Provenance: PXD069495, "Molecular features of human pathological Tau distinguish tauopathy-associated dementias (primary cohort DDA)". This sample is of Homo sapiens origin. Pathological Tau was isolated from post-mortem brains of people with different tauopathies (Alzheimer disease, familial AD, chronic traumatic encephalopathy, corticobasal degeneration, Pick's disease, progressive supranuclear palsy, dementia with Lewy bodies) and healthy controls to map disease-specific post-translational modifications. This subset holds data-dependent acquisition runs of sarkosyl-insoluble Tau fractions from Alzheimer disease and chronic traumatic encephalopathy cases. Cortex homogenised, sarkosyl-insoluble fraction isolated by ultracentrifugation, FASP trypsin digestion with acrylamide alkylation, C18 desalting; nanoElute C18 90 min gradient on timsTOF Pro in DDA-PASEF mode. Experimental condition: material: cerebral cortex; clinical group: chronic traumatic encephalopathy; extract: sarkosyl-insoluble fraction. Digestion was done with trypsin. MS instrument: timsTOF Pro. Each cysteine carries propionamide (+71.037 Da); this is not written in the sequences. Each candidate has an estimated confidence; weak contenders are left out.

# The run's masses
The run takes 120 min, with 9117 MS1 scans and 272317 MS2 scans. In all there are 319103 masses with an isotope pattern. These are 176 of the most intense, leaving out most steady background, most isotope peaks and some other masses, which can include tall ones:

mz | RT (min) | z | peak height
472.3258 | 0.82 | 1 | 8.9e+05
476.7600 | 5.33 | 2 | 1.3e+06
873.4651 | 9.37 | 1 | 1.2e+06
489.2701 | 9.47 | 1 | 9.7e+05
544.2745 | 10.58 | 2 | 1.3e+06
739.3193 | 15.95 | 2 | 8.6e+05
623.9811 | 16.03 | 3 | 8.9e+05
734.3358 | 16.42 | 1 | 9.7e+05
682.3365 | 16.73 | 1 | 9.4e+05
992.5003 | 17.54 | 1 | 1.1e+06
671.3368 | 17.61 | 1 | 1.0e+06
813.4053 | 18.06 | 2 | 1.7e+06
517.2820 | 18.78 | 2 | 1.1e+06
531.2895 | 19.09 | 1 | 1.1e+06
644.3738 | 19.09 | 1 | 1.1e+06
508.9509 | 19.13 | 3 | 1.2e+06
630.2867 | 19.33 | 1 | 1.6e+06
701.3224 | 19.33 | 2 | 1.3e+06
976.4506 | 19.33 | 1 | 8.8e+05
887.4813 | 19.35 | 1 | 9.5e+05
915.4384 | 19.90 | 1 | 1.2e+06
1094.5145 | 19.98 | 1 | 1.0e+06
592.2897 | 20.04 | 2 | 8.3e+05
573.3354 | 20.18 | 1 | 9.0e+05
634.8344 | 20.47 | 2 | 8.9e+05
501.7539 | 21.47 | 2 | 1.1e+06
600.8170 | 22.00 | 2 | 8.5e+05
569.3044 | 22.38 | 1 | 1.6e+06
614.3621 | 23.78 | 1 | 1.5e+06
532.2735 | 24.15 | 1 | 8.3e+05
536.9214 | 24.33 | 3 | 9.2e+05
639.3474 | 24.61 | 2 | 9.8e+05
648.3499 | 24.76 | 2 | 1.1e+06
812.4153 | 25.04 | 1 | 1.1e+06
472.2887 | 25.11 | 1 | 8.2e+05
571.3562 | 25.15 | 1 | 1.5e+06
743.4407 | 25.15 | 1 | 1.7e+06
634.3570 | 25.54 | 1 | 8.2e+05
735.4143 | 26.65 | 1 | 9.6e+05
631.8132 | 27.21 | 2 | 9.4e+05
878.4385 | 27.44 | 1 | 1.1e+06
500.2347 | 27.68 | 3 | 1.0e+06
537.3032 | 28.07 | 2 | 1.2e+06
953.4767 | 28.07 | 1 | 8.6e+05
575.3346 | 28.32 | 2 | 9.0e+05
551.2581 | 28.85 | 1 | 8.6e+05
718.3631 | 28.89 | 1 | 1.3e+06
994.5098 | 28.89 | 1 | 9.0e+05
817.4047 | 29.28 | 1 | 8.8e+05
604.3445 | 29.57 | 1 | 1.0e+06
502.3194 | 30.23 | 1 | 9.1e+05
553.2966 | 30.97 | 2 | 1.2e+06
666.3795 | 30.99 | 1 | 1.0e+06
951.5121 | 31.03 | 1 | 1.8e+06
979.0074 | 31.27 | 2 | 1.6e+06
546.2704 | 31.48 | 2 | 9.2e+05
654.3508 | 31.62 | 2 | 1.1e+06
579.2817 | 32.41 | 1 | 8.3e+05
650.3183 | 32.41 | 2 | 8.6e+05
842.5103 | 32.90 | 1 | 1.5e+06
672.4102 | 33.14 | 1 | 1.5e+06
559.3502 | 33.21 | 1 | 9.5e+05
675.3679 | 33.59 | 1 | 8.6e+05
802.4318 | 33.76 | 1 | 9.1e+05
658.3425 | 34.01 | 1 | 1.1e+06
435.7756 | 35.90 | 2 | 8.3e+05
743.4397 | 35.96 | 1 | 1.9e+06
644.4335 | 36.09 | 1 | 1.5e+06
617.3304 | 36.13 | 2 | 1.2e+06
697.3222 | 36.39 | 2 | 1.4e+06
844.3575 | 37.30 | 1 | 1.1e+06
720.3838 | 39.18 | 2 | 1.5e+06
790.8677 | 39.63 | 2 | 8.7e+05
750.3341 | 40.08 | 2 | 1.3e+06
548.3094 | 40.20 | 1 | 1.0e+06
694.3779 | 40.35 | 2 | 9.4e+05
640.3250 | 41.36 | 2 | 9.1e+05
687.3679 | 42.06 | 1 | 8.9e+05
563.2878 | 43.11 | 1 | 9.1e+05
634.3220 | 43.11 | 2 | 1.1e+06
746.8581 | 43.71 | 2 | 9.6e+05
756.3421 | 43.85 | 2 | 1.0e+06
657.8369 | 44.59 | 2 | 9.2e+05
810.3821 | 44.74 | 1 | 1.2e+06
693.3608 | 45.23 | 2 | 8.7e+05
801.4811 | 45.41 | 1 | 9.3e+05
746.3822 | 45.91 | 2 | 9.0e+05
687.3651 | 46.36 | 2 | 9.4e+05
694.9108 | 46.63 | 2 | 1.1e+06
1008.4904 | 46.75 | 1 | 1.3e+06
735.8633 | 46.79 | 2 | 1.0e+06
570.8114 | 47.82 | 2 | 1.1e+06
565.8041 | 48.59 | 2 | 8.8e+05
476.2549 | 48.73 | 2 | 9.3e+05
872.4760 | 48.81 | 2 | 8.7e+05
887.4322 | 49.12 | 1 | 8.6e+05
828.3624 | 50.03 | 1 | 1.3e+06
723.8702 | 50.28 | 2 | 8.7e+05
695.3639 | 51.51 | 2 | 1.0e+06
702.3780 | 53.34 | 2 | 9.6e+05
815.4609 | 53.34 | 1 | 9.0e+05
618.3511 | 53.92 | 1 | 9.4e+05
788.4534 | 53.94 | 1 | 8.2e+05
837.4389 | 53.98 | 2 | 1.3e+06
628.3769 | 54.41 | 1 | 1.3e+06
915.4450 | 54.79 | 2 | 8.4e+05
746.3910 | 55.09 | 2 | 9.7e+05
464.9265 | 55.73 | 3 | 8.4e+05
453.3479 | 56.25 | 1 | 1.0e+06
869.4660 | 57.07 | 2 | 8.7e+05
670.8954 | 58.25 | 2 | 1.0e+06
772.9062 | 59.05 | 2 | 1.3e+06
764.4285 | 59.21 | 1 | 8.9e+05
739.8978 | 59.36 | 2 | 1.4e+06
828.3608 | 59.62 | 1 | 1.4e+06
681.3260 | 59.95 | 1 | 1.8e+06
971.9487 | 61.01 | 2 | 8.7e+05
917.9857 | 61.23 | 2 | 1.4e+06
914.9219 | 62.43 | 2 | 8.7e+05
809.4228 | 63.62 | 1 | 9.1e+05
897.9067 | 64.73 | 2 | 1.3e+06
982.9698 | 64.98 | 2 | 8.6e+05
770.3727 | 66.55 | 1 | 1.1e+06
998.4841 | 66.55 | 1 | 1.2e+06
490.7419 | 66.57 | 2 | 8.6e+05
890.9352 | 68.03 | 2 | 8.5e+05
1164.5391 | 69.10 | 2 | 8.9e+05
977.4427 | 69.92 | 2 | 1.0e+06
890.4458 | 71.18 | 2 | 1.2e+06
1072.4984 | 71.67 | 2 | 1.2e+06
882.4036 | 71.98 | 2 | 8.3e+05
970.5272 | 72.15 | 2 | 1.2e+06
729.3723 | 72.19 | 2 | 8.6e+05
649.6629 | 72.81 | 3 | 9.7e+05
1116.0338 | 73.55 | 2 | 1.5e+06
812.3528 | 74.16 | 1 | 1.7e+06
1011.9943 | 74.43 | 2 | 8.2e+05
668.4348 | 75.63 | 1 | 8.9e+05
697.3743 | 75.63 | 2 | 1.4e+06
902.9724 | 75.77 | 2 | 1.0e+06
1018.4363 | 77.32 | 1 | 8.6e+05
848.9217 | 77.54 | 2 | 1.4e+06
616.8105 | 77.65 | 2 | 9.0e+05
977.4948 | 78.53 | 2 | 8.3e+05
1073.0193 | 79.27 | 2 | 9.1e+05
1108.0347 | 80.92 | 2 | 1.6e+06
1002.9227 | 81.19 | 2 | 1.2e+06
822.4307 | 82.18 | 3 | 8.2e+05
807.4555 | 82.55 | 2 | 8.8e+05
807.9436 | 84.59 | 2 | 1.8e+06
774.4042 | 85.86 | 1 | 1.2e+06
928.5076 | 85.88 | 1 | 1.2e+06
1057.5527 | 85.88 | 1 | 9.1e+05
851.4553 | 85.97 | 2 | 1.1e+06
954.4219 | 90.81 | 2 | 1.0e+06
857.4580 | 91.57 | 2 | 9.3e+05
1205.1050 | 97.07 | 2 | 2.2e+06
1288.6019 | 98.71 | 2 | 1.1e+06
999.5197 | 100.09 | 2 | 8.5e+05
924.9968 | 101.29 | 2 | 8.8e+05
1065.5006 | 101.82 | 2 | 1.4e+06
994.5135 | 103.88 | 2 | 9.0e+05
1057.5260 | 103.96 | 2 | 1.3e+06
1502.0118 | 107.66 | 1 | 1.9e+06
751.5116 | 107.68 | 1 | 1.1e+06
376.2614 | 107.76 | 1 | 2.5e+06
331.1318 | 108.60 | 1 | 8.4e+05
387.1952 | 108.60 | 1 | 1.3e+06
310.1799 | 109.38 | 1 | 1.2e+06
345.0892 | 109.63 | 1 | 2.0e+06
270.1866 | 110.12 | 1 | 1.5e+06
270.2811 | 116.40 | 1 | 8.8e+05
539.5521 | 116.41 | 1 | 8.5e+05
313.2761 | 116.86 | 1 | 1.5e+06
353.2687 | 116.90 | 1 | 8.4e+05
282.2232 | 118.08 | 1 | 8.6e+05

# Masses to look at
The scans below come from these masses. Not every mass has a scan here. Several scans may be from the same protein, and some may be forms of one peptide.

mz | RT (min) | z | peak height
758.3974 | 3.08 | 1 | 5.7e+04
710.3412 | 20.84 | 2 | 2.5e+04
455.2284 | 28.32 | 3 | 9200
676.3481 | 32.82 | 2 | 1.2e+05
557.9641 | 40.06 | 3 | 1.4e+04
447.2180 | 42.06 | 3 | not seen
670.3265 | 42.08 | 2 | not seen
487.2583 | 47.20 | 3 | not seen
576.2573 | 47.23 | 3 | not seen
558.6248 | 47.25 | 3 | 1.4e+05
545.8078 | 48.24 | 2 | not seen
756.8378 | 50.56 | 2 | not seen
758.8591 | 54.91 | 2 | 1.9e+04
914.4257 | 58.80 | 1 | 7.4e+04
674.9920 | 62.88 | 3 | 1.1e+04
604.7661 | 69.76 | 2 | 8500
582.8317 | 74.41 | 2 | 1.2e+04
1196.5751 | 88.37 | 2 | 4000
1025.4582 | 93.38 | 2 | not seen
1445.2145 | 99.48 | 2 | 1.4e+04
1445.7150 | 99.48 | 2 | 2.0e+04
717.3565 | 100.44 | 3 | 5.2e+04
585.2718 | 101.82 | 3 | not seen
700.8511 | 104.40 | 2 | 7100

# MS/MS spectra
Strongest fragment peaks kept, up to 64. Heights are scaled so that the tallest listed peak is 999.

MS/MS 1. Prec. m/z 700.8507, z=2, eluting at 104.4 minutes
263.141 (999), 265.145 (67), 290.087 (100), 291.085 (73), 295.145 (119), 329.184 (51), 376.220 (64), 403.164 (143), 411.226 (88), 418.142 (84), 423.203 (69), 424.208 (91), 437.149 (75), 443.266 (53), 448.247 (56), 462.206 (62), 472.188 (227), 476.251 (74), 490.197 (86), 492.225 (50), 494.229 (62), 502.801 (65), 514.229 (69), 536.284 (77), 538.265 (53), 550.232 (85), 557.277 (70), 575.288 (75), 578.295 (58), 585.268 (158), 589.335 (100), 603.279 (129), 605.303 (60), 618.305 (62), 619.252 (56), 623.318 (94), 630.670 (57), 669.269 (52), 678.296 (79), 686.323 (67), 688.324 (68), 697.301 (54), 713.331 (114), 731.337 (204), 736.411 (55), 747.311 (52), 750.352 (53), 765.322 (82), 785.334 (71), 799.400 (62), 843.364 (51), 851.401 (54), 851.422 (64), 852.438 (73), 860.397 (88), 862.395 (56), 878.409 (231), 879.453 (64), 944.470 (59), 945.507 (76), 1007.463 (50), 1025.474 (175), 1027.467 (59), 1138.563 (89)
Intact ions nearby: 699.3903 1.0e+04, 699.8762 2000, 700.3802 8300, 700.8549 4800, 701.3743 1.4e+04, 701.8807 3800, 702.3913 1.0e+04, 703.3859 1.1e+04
Suggested sequence: CDISLQFFLPF (99%)
Marked peaks: 263.14 y2, 295.15 internal FF, 329.18 internal SLQ, 376.22 y3, 403.16 b3, 423.20 internal QFF, 472.19 b4-18, 476.25 internal SLQF, 490.20 b4, 536.28 internal LQFF, 575.29 a5, 585.27 b5-18, 603.28 b5, 713.33 b6-18, 731.34 b6, 860.40 b7-18, 878.41 b7, 1007.46 b8-18, 1025.47 b8, 1138.56 b9

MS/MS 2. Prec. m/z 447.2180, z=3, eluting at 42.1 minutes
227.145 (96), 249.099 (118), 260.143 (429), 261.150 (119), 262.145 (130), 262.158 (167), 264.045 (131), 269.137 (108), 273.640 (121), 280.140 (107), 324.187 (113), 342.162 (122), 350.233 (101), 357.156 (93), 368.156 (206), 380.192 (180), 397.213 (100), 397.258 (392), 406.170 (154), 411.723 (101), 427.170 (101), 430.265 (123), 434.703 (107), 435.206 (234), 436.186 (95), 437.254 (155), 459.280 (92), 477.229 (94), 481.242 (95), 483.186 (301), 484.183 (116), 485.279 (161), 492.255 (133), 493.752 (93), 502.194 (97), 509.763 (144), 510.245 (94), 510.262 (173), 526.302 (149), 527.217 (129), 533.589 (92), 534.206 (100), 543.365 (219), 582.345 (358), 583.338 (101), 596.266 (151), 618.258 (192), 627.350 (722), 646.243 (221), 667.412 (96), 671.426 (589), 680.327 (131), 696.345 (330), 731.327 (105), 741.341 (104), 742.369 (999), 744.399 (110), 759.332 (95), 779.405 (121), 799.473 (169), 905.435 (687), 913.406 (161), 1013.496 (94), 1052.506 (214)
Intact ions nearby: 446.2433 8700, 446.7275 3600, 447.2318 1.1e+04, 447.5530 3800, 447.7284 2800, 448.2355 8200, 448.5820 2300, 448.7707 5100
Suggested sequence: CIFYDTEHLK (99%)
Marked peaks: 260.14 a2, 368.16 internal TEH, 380.19 internal EHL, 397.26 y3, 435.21 b3, 481.24 internal TEHL, 483.19 internal DTEH, 526.30 y4, 527.22 internal FYDT, 627.35 y5, 742.37 y6, 905.44 y7, 1052.51 y8

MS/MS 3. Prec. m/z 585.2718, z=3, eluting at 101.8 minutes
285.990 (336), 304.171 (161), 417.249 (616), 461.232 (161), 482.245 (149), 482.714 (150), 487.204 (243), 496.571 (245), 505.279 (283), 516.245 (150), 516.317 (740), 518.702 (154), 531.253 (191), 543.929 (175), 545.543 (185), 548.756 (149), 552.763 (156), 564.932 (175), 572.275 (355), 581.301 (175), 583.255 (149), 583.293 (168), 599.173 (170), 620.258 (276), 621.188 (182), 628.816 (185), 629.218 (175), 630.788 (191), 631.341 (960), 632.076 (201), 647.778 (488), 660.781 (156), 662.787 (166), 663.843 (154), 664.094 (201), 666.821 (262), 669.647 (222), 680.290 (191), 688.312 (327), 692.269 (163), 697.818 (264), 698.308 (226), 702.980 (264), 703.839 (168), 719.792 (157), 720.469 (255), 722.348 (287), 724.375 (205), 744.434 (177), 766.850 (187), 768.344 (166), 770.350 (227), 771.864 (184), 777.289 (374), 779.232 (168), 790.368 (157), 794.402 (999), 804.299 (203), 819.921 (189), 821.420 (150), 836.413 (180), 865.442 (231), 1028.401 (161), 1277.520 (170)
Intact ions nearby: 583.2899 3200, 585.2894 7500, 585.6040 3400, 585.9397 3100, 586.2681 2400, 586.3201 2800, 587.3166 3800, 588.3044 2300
Suggested sequence: ITFVDFIAYDVLER with an iron(III) ion in place of three protons (+52.911 Da) (unlocalised) (90%)
Marked peaks: 417.25 y3, 516.32 y4, 629.22 b5, 631.34 y5, 770.35 y12(2+), 794.40 y6, 865.44 y7

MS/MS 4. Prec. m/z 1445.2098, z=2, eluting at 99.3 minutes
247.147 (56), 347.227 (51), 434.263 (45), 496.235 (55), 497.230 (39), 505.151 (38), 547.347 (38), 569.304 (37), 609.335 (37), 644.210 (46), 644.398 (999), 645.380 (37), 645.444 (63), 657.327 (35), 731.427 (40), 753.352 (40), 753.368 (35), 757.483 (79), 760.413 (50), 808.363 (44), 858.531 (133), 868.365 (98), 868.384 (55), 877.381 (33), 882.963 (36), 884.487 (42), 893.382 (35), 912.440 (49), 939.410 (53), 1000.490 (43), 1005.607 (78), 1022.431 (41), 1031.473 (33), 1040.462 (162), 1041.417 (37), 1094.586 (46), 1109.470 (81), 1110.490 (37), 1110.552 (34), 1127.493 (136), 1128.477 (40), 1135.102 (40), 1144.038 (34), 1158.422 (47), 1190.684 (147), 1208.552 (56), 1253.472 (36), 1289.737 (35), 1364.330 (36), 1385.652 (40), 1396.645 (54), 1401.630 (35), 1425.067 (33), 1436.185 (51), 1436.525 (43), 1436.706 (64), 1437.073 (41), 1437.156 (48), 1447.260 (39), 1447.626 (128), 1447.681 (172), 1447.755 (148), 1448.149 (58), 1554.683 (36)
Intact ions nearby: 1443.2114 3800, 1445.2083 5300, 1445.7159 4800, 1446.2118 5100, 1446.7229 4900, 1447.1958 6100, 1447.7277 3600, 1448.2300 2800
Suggested sequence: FVVEDYDATSPNDFVGQFTLPLSSLK (99%)
Marked peaks: 247.15 b2, 347.23 y3, 434.26 y4, 547.35 y5, 644.40 y6, 753.35 b6, 757.48 y7, 858.53 y8, 868.37 b7, 939.41 b8, 1005.61 y9, 1022.43 b9-18, 1040.46 b9, 1109.47 b10-18, 1127.49 b10, 1190.68 y11, 1289.74 y12, 1436.71 precursor-17(2+)

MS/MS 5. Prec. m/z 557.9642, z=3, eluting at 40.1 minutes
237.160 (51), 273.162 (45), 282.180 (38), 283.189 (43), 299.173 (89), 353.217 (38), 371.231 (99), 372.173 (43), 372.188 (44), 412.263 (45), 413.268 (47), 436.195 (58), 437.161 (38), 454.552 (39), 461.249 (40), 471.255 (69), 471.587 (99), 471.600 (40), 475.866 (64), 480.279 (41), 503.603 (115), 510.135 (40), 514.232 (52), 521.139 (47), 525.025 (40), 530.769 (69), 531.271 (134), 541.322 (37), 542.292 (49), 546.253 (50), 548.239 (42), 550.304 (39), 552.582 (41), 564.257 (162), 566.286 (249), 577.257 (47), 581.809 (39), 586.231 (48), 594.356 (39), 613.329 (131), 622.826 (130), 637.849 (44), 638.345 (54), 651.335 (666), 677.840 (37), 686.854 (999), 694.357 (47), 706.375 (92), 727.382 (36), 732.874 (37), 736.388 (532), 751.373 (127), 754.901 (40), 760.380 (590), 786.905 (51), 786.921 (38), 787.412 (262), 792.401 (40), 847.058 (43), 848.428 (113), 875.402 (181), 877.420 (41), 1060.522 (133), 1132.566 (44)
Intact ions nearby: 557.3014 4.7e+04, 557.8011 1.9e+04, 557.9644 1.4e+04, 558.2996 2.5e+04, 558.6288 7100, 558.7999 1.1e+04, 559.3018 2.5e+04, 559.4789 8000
Suggested sequence: VTVAGLAGKDPVQCSR (99%)
Marked peaks: 282.18 b3-18, 299.17 internal GLAG, 353.22 b4-18, 371.23 b4, 372.19 internal AGKD, 436.20 y3, 530.77 y9(2+), 546.25 y4-18, 564.26 y4, 566.29 y10(2+), 594.36 b7-18, 622.83 y11(2+), 651.34 y12(2+), 686.85 y13(2+), 727.38 y14-18(2+), 736.39 y14(2+), 760.38 y6, 786.91 y15(2+), 875.40 y7, 1060.52 y9

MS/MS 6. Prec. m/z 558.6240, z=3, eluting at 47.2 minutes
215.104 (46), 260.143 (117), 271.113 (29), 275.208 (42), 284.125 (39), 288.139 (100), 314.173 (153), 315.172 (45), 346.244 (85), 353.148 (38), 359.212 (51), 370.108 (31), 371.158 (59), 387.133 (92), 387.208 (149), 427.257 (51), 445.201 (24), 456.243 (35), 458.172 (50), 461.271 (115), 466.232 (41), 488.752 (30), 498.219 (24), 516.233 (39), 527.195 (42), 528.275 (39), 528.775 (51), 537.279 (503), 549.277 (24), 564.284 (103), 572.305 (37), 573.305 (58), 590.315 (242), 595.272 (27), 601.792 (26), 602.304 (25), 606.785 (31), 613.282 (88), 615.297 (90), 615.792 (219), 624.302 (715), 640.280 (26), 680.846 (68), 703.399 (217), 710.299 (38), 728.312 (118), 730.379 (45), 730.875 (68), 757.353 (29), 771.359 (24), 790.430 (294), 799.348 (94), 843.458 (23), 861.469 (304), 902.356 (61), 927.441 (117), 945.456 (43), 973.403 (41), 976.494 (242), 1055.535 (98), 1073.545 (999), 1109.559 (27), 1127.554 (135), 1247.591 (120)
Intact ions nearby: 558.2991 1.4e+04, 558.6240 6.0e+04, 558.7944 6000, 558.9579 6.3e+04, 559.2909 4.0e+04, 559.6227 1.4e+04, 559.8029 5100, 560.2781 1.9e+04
Suggested sequence: DVVICPDASLEDAKK (99%)
Marked peaks: 215.10 b2, 260.14 internal IC-28, 275.21 y2, 284.13 internal PDA, 288.14 internal IC, 314.17 b3, 346.24 y3, 371.16 internal PDAS, 387.13 internal CPD, 387.21 y7-17(2+), 427.26 b4, 458.17 internal CPDA, 461.27 y4, 488.75 y9(2+), 528.28 y10-18(2+), 528.78 y10-18(2+) isotope, 537.28 y10(2+), 572.31 y5-18, 590.32 y5, 613.28 internal PDASLE, 615.30 y11-18(2+), 615.79 y11-17(2+), 624.30 y11(2+), 680.85 y12(2+), 703.40 y6, 730.38 y13(2+), 730.88 y13(2+) isotope, 790.43 y7, 843.46 y8-18, 861.47 y8, 976.49 y9, 1055.54 y10-18, 1073.55 y10, 1247.59 y11

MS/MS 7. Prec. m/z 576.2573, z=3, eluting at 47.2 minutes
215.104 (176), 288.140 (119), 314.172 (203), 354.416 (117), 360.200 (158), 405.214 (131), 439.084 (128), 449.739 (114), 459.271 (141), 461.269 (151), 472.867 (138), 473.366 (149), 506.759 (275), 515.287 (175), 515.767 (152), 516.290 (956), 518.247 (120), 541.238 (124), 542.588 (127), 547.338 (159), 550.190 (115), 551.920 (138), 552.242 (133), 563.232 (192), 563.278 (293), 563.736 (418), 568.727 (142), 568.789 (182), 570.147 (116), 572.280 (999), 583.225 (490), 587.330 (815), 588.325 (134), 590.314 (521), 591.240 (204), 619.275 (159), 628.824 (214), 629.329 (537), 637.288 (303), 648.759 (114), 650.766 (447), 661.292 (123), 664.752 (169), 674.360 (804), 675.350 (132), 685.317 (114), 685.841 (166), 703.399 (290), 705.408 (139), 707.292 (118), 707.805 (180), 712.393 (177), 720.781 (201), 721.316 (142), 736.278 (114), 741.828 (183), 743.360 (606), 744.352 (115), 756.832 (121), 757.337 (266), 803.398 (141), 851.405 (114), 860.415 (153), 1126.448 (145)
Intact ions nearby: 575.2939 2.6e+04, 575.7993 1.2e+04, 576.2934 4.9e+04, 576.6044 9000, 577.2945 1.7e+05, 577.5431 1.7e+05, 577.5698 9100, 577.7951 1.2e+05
Against scan 6, the neutral mass is about 52.90 Da heavier. Recurring here: scan 6's b2, b3, y4, y5 and y6. Shifted by that mass, divided by the ion's charge: scan 6's y10 to 1126.45, y10(2+) to 563.74, y11(2+) to 650.77, y12(2+) to 707.29, y13(2+) to 756.83.
Suggested sequence: DVVICPDASLEDAKK + an iron(III) ion in place of three protons (+52.911 Da) (site open) (90%)
Marked peaks: 215.10 b2, 314.17 b3, 461.27 y4, 563.74 y10(2+), 590.31 y5, 650.77 y11(2+), 703.40 y6, 707.29 y12(2+), 756.83 y13(2+), 1126.45 y10

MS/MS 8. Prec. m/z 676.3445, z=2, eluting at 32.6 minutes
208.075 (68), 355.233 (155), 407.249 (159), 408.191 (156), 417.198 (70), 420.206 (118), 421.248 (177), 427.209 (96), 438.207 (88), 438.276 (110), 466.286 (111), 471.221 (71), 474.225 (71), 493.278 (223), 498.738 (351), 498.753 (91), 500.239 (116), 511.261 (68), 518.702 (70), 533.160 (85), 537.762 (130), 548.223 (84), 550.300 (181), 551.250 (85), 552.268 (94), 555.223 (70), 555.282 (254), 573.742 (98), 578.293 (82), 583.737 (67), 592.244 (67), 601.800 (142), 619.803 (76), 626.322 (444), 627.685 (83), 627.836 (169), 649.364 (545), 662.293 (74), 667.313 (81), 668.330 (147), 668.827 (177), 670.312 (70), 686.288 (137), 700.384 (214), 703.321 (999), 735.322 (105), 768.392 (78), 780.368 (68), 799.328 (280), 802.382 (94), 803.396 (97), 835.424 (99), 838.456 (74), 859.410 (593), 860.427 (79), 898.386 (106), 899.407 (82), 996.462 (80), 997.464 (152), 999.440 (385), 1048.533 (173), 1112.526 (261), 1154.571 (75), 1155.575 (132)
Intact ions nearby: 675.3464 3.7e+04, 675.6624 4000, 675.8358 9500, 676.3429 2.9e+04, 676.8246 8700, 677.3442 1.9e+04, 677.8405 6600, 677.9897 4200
Suggested sequence: IEIHGVPADCAR (99%)
Marked peaks: 420.21 y3, 493.28 b4, 498.74 y9(2+), 550.30 b5, 555.28 y10(2+), 619.80 y11(2+), 649.36 b6, 686.29 y6-17, 703.32 y6, 802.38 y7, 859.41 y8, 996.46 y9
Further peaks fit a co-eluting peptide: QLITVTM(+15.99)SSDSR, charge 2, m/z 677.34; its peaks: 355.23 b3, 799.33 y7, 999.44 y9, 1112.53 y10

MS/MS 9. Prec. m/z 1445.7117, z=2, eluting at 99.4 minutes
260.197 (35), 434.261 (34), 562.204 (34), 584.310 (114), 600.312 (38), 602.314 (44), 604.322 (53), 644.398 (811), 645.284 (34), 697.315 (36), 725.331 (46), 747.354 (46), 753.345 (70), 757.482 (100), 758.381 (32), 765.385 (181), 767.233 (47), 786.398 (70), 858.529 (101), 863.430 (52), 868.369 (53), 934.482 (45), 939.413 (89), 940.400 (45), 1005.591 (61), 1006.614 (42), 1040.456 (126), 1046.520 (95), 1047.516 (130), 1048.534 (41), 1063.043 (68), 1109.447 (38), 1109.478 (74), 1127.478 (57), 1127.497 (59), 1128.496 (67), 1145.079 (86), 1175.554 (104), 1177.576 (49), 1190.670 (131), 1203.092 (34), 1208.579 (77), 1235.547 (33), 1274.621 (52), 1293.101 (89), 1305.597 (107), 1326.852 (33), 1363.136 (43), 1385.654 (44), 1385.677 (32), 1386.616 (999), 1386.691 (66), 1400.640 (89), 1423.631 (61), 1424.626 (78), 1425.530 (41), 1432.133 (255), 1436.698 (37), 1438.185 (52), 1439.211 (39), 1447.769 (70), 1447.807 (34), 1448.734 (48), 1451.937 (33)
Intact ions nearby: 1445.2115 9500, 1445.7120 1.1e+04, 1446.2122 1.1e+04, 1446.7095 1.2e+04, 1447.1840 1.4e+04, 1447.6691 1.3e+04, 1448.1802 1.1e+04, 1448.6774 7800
Against scan 4, the neutral mass is about 1.00 Da heavier. The peaks in common include scan 4's b9, b10, y4, y6, y7, y8, y9 and y11.
Suggested sequence: FVVEDYDATSPN(+0.98)DFVGQFTLPLSSLK (65%) / FVVEDYDATSPNDFVGQFTLPLSSLK with an M+1 precursor (25%)
Marked peaks for the first candidate: 260.20 y2, 434.26 y4, 644.40 y6, 753.35 b6, 757.48 y7, 858.53 y8, 868.37 b7, 939.41 b8, 1005.59 y9, 1040.46 b9, 1109.48 b10-18, 1127.50 b10, 1128.50 b10 isotope, 1190.67 y11, 1208.58 y22(2+), 1436.70 precursor-18(2+)

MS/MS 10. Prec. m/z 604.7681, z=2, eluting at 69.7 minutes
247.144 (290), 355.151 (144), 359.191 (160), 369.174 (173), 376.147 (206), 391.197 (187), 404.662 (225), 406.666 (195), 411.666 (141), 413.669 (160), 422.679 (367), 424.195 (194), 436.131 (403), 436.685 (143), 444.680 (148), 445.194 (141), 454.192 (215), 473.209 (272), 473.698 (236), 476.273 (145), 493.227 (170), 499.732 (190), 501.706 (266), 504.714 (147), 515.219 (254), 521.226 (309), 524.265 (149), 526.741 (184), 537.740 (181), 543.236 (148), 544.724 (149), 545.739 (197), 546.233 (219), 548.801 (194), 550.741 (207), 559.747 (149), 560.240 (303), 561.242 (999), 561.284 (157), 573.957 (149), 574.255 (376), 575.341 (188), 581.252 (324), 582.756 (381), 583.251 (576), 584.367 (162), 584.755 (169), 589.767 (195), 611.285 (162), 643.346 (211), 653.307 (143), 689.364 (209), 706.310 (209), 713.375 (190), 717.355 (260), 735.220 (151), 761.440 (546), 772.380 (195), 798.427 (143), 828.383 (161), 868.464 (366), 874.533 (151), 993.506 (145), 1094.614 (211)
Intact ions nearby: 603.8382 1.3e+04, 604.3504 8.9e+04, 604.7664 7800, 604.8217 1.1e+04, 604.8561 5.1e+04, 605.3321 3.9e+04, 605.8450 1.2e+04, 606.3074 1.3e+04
Suggested sequence: unidentified

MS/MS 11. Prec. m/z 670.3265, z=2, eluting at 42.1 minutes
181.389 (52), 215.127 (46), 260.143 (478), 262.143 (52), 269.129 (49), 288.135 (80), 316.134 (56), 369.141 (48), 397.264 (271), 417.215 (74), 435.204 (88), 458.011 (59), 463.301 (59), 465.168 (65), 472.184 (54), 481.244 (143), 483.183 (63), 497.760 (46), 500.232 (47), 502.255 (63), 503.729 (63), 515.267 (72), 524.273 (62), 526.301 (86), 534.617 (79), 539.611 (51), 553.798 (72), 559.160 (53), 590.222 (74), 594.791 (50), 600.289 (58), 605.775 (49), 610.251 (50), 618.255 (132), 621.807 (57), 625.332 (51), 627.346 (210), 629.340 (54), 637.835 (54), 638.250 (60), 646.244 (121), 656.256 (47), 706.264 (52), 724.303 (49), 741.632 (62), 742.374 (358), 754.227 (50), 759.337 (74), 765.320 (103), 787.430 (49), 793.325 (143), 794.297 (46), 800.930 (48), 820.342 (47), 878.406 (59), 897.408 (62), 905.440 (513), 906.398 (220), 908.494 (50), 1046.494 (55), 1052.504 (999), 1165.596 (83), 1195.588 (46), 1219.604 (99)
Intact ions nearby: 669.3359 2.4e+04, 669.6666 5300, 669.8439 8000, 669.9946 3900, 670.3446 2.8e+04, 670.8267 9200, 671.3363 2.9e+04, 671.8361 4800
Same neutral mass as scan 2, at another charge and at about the same time. Shared peaks include that scan's b3, y4, y5, y6, y7 and y8.
Suggested sequence: CIFYDTEHLK (99%)
Marked peaks: 260.14 a2, 288.14 b2, 435.20 b3, 481.24 internal TEHL, 483.18 internal DTEH, 526.30 y4, 627.35 y5, 742.37 y6, 905.44 y7, 1052.50 y8, 1165.60 y9

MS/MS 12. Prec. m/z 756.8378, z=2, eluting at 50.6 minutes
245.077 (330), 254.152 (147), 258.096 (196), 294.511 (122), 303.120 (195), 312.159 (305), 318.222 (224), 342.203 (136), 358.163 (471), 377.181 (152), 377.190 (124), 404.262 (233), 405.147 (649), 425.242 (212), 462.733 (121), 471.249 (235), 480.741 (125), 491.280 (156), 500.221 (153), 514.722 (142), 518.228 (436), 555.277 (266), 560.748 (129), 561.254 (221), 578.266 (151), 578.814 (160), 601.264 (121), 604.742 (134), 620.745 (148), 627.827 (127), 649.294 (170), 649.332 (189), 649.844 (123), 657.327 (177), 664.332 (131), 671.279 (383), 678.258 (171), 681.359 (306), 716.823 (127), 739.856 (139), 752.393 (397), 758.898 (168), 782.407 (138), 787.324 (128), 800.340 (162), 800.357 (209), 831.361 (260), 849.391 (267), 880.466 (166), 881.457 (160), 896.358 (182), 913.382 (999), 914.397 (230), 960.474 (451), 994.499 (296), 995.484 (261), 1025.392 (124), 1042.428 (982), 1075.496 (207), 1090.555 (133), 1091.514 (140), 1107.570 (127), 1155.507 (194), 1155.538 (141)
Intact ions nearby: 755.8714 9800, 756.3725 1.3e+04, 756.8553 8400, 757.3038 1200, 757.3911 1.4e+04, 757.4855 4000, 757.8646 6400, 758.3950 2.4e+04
Suggested sequence: EDILENQFM(+15.99)DSR (99%)
Marked peaks: 245.08 b2, 342.20 internal DIL, 358.16 b3, 377.18 y3, 471.25 b4, 578.27 y9(2+), 671.28 y5, 849.39 y7-64, 896.36 y7-17, 913.38 y7, 1025.39 y8-17, 1042.43 y8, 1091.51 y9-64, 1155.51 y9

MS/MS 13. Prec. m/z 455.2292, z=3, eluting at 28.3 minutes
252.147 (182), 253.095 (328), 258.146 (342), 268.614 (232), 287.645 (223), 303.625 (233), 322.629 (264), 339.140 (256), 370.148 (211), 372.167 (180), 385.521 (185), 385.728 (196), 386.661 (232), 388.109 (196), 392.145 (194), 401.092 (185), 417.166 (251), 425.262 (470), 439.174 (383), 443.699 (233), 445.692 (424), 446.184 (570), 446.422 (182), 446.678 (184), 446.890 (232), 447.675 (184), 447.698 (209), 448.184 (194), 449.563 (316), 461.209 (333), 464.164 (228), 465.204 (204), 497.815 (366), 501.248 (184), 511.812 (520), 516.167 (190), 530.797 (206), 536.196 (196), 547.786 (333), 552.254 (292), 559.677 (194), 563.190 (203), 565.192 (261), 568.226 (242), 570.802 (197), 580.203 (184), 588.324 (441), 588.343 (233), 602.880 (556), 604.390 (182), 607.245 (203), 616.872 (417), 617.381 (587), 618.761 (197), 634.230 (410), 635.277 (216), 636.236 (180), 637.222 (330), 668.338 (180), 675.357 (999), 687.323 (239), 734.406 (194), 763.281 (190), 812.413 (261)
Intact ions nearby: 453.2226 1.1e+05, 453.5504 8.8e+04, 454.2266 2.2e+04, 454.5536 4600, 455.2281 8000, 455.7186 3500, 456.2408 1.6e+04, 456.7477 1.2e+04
Suggested sequence: DHWIHSYLHR (99%)
Marked peaks: 253.10 b2, 425.26 y3, 439.17 b3, 461.21 b7-18(2+), 501.25 internal IHSY, 547.79 y8-17(2+), 552.25 b4, 588.32 y4, 675.36 y5, 812.41 y6

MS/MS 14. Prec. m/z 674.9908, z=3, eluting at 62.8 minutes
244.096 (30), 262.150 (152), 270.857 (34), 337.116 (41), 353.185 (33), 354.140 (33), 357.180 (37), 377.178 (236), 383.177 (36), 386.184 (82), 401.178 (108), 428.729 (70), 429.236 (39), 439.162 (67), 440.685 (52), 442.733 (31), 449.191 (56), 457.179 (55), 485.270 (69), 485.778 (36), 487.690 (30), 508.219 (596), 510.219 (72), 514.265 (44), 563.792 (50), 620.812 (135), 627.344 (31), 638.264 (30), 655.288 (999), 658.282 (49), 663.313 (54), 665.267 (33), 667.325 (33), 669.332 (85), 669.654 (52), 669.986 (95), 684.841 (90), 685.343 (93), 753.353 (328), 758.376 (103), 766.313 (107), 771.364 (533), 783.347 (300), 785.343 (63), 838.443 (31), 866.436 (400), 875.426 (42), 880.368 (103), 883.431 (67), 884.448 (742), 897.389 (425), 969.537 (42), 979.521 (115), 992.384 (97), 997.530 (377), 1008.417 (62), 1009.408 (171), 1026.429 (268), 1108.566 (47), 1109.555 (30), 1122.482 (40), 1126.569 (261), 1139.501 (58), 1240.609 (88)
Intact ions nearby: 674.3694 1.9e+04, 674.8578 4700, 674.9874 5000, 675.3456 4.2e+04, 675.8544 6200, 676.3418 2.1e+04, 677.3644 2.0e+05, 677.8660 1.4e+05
Suggested sequence: EQIREDILENQFMDSR (99%)
Marked peaks: 262.15 y2, 353.19 b3-18, 357.18 internal LEN, 377.18 y3, 386.18 b6(2+), 401.18 internal RED, 440.69 y7-17(2+), 508.22 y4, 514.27 internal IRED, 563.79 b9(2+), 620.81 b10(2+), 638.26 y5-17, 655.29 y5, 684.84 b11(2+), 685.34 b11(2+) isotope, 753.35 b6-18, 758.38 b12(2+), 766.31 y6-17, 771.36 b6, 783.35 y6, 866.44 b7-18, 880.37 y7-17, 883.43 y14(2+), 884.45 b7, 897.39 y7, 969.54 a8, 979.52 b8-18, 997.53 b8, 1008.42 y8-18, 1009.41 y8-17, 1026.43 y8, 1108.57 b9-18, 1109.56 b9-17, 1122.48 y9-17, 1126.57 b9, 1240.61 b10

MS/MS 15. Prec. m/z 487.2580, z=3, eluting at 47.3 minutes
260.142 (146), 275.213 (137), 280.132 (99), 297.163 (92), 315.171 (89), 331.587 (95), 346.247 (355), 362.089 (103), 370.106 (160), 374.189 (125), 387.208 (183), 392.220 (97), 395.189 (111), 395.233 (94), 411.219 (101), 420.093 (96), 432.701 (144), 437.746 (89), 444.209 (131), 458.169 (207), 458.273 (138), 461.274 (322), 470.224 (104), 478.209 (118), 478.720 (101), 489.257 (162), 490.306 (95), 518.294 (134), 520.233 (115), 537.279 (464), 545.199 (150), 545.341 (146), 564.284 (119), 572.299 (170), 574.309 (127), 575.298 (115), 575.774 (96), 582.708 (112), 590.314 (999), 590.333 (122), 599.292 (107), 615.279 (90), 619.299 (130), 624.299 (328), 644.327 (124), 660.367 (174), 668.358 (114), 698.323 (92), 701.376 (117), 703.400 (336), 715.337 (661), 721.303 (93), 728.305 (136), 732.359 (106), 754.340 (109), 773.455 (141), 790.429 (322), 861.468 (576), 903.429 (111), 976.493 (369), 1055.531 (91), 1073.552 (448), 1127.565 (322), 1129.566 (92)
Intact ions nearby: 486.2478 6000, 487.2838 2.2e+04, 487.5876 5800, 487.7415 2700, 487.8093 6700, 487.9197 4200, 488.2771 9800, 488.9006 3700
Compared with scan 6, the neutral mass is about 214.10 Da lighter. Recurring here: scan 6's y5, y6, y7, y8, y9, y10, y10(2+) and y11(2+).
Suggested sequence: VICPDASLEDAKK (99%)
Marked peaks: 346.25 y3, 387.21 b3, 444.21 internal EDAK, 458.17 internal CPDA, 461.27 y4, 537.28 y10(2+), 572.30 y5-18, 590.31 y5, 599.29 b5, 624.30 y11(2+), 703.40 y6, 790.43 y7, 861.47 y8, 976.49 y9, 1055.53 y10-18, 1073.55 y10

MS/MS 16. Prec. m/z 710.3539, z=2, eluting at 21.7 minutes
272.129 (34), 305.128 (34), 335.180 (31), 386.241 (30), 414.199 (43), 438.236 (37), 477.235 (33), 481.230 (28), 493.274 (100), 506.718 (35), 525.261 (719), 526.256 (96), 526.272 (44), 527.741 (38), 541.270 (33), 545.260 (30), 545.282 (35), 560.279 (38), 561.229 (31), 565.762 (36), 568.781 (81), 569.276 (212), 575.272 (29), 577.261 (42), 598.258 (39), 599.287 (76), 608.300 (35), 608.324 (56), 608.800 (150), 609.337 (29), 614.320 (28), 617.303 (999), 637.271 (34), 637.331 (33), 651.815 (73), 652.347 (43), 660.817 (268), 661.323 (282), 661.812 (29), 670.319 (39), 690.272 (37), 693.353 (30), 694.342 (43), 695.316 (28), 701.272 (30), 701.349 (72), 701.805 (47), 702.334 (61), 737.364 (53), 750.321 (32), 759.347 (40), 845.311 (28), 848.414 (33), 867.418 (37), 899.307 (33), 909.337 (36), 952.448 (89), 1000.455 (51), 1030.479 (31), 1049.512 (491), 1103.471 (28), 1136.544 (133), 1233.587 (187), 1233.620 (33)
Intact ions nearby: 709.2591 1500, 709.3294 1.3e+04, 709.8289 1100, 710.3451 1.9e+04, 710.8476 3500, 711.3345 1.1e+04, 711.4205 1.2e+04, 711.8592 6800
Suggested sequence: VSPSPSQESLSSSK (99%)
Marked peaks: 525.26 y10(2+), 568.78 y11(2+), 608.30 y12-18(2+), 608.32 y6, 617.30 y12(2+), 651.82 y13-18(2+), 660.82 y13(2+), 661.32 y13(2+) isotope, 701.35 precursor-18(2+), 737.36 y7, 952.45 y9, 1049.51 y10, 1136.54 y11, 1233.59 y12

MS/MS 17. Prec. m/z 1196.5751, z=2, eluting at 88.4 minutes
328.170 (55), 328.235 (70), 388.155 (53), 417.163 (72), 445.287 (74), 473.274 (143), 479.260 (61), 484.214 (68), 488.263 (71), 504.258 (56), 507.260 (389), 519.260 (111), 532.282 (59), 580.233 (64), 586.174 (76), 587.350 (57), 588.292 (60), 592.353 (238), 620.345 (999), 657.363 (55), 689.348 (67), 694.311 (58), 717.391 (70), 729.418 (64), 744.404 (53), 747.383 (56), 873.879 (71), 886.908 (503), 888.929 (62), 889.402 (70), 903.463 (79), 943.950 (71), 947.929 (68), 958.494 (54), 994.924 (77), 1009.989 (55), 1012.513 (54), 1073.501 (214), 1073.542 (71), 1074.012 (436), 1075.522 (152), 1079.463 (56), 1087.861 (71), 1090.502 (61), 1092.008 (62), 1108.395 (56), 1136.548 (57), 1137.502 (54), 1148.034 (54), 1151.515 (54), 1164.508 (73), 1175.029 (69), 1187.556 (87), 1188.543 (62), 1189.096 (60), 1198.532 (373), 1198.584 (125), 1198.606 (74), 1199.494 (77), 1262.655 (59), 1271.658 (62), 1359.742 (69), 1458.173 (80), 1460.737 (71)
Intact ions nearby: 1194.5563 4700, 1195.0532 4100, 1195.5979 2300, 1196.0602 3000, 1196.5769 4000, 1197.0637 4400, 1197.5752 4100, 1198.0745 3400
Suggested sequence: VFPYIPWGPDVNNTVCTNER (90%)
Marked peaks: 507.26 b4, 519.26 y4, 592.35 a5, 620.35 b5, 717.39 b6, 886.91 y15(2+), 903.46 b7, 1073.50 y18(2+), 1074.01 y18(2+) isotope, 1187.56 precursor-18(2+), 1271.66 b11

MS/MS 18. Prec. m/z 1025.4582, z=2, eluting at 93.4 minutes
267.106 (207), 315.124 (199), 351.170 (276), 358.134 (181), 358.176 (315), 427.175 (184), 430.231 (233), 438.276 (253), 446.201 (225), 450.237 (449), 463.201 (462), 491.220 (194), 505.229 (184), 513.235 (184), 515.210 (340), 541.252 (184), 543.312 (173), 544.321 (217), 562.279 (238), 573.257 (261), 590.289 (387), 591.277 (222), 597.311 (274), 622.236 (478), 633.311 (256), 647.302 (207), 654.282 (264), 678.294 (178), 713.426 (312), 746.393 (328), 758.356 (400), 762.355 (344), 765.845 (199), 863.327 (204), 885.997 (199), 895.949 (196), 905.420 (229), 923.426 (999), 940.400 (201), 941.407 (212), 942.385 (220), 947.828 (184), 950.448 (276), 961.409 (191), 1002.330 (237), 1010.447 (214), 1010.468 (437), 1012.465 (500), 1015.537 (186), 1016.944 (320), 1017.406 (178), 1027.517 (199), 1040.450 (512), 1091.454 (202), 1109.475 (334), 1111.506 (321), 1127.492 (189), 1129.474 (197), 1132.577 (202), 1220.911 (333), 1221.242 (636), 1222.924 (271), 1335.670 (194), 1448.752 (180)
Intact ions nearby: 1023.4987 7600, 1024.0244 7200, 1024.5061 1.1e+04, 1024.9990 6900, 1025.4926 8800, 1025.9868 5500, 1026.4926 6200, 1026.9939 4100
Against scan 4, this peptide measures about 839.50 Da lighter. The peaks in common include that scan's b9 and b10. Shifted by that mass: that scan's y12 to 450.24 (y4 here).
Suggested sequence: FVVEDYDATSPNDFVGQF (90%)
Marked peaks: 351.17 y3, 450.24 y4, 590.29 b5, 597.31 y5, 905.42 y8-18, 923.43 y8, 1010.47 y9, 1012.47 a9, 1016.94 precursor-17(2+), 1040.45 b9, 1109.48 b10-18, 1111.51 y10, 1127.49 b10

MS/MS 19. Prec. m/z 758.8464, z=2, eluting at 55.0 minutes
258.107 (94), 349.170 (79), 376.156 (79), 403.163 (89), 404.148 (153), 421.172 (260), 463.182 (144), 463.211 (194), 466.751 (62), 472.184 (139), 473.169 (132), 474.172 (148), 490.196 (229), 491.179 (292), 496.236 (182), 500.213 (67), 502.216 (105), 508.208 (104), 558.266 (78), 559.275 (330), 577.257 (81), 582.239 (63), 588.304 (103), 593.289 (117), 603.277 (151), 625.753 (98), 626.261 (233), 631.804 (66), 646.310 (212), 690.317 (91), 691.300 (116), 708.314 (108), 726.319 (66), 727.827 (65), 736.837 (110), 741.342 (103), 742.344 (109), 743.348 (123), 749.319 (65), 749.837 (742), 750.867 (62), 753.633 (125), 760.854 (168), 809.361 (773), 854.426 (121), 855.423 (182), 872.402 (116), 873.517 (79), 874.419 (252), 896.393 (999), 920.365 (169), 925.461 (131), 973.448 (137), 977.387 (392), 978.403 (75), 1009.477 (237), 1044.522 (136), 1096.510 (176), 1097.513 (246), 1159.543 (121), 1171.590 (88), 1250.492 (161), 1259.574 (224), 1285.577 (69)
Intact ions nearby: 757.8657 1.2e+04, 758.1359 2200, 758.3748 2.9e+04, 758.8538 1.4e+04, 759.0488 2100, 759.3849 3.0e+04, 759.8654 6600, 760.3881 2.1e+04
Suggested sequence: QEYSISPTDFCR (99%)
Marked peaks: 258.11 b2, 403.16 b3-18, 404.15 b3-17, 421.17 b3, 490.20 b4-18, 491.18 b4-17, 496.24 y3, 508.21 b4, 603.28 b5-18, 690.32 b6-18, 691.30 b6-17, 708.31 b6, 749.84 precursor-18(2+), 809.36 y6, 896.39 y7, 1009.48 y8, 1096.51 y9, 1259.57 y10

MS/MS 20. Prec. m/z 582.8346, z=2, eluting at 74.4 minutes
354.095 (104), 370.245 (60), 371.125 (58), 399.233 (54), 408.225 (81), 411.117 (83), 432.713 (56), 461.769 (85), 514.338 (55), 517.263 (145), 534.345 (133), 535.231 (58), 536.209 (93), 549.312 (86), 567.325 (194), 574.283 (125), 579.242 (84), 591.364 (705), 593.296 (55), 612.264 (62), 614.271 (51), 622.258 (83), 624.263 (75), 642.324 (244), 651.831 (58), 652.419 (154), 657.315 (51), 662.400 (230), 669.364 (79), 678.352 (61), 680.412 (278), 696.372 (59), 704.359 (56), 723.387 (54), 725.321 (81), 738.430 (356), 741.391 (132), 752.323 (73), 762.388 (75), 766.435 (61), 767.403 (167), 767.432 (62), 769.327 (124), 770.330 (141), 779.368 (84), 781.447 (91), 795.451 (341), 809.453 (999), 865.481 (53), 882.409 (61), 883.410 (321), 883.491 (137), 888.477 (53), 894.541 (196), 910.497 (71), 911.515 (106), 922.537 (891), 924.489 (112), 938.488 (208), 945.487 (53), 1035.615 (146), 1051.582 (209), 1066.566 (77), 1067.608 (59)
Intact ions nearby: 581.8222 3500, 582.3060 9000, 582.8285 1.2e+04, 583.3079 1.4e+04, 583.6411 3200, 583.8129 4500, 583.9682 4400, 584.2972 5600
Suggested sequence: no reliable match

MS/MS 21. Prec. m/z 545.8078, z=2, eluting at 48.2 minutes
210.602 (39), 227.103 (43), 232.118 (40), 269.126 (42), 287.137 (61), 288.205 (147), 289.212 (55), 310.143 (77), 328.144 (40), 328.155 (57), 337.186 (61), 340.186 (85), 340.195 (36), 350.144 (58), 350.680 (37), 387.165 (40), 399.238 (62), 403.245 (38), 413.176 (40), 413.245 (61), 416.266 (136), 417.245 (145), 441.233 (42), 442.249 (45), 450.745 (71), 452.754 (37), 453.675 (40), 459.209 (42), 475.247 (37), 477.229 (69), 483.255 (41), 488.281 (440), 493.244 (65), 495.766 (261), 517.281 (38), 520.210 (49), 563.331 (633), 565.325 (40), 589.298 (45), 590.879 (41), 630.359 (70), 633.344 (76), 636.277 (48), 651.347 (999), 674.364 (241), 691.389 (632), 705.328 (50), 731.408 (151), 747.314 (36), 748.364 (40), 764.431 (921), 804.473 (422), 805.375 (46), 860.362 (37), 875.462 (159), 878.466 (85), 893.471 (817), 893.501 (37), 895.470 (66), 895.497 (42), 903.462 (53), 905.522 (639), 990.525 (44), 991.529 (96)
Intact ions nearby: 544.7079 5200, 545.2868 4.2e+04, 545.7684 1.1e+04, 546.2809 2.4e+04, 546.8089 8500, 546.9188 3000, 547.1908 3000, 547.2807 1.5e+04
Suggested sequence: GQTLQFQLR (99%)
Marked peaks: 269.13 b3-18, 287.14 b3, 288.21 y2, 399.24 y3-17, 416.27 y3, 517.28 internal LQFQ, 563.33 y4, 674.36 y5-17, 691.39 y5, 804.47 y6, 905.52 y7

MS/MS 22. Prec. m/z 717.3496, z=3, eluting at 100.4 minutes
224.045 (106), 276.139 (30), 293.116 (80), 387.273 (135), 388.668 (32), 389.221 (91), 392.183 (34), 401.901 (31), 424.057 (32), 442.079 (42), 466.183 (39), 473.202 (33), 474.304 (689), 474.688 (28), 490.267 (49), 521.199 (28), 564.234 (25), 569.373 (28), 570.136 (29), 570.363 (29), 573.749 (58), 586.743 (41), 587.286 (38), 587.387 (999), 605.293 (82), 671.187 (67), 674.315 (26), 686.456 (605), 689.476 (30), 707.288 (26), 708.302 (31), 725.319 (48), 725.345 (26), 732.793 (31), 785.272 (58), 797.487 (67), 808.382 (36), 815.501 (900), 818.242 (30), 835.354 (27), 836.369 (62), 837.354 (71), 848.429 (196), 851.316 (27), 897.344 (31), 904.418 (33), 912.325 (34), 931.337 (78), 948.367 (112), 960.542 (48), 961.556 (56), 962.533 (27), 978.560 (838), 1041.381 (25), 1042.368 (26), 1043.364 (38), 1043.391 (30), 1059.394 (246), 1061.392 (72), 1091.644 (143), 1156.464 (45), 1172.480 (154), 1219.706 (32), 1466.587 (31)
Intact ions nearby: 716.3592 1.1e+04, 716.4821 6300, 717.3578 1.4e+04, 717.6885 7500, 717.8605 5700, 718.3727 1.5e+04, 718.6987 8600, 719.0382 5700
Suggested sequence: EYPM(+15.99)YSGEKAYIQGLKEK (60%)
Marked peaks: 293.12 b2, 473.20 b4-64, 586.74 b10(2+), 797.49 y7-18, 815.50 y7, 960.54 y8-18, 978.56 y8, 1172.48 b10

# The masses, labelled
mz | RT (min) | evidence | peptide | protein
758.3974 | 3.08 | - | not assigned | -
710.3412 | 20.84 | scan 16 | VSPSPSQESLSSSK | WDR44
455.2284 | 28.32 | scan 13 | DHWIHSYLHR | PLCD3
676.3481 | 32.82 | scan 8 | IEIHGVPADCAR | PLCD3
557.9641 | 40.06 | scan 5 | VTVAGLAGKDPVQCSR | PARK7
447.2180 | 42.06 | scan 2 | CIFYDTEHLK | WDR44
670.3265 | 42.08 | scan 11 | CIFYDTEHLK | WDR44
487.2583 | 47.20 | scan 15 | VICPDASLEDAKK | PARK7
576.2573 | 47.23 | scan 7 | DVVICPDASLEDAKK with an iron(III) ion in place of three protons (+52.911 Da); the site is not settled | PARK7
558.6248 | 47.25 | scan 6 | DVVICPDASLEDAKK | PARK7
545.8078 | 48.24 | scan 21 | GQTLQFQLR | PLCD3
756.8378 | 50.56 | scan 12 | EDILENQFM(+15.99)DSR | GSTM2
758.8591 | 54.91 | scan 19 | QEYSISPTDFCR | RHOT1
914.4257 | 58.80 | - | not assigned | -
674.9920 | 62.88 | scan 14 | EQIREDILENQFMDSR | GSTM2
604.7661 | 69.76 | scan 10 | not assigned | -
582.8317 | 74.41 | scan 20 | not assigned | -
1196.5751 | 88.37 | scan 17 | VFPYIPWGPDVNNTVCTNER | RHOT1
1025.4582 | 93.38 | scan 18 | FVVEDYDATSPNDFVGQF | PLCD3
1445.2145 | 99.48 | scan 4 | FVVEDYDATSPNDFVGQFTLPLSSLK | PLCD3
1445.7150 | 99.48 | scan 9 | FVVEDYDATSPN(+0.98)DFVGQFTLPLSSLK (uncertain) | PLCD3
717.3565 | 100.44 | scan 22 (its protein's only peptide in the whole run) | EYPM(+15.99)YSGEKAYIQGLKEK (uncertain) | RETSAT, if the peptide is right (rests on one peptide)
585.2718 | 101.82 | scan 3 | ITFVDFIAYDVLER + an iron(III) ion in place of three protons (+52.911 Da) (site open) | GSTM2
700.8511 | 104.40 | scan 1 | CDISLQFFLPF | XRCC5

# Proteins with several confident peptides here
- Scans 2, 11 and 16: 2 peptides of WD repeat-containing protein 44 (WDR44, Q5JSH3). These scans cover residues 560-573 and 716-725 of its 913 residues.
- Scans 3, 12 and 14: 3 peptides of Glutathione S-transferase Mu 2 (GSTM2, P28161). These scans cover residues 93-108 and 153-166 of its 218 residues.
- Scans 4, 8, 9, 13, 18 and 21: 5 peptides of 1-phosphatidylinositol 4,5-bisphosphate phosphodiesterase delta-3 (PLCD3, Q8N3E9). These scans cover residues 184-193, 690-701, 717-725 and 734-759 of its 789 residues.
- Scans 5, 6, 7 and 15: 3 peptides of Parkinson disease protein 7 (PARK7, Q99497). These scans cover residues 33-63 of its 189 residues.
- Scans 17 and 19: 2 peptides of Mitochondrial Rho GTPase 1 (RHOT1, Q8IXI2). These scans cover residues 335-354 and 536-547 of its 618 residues.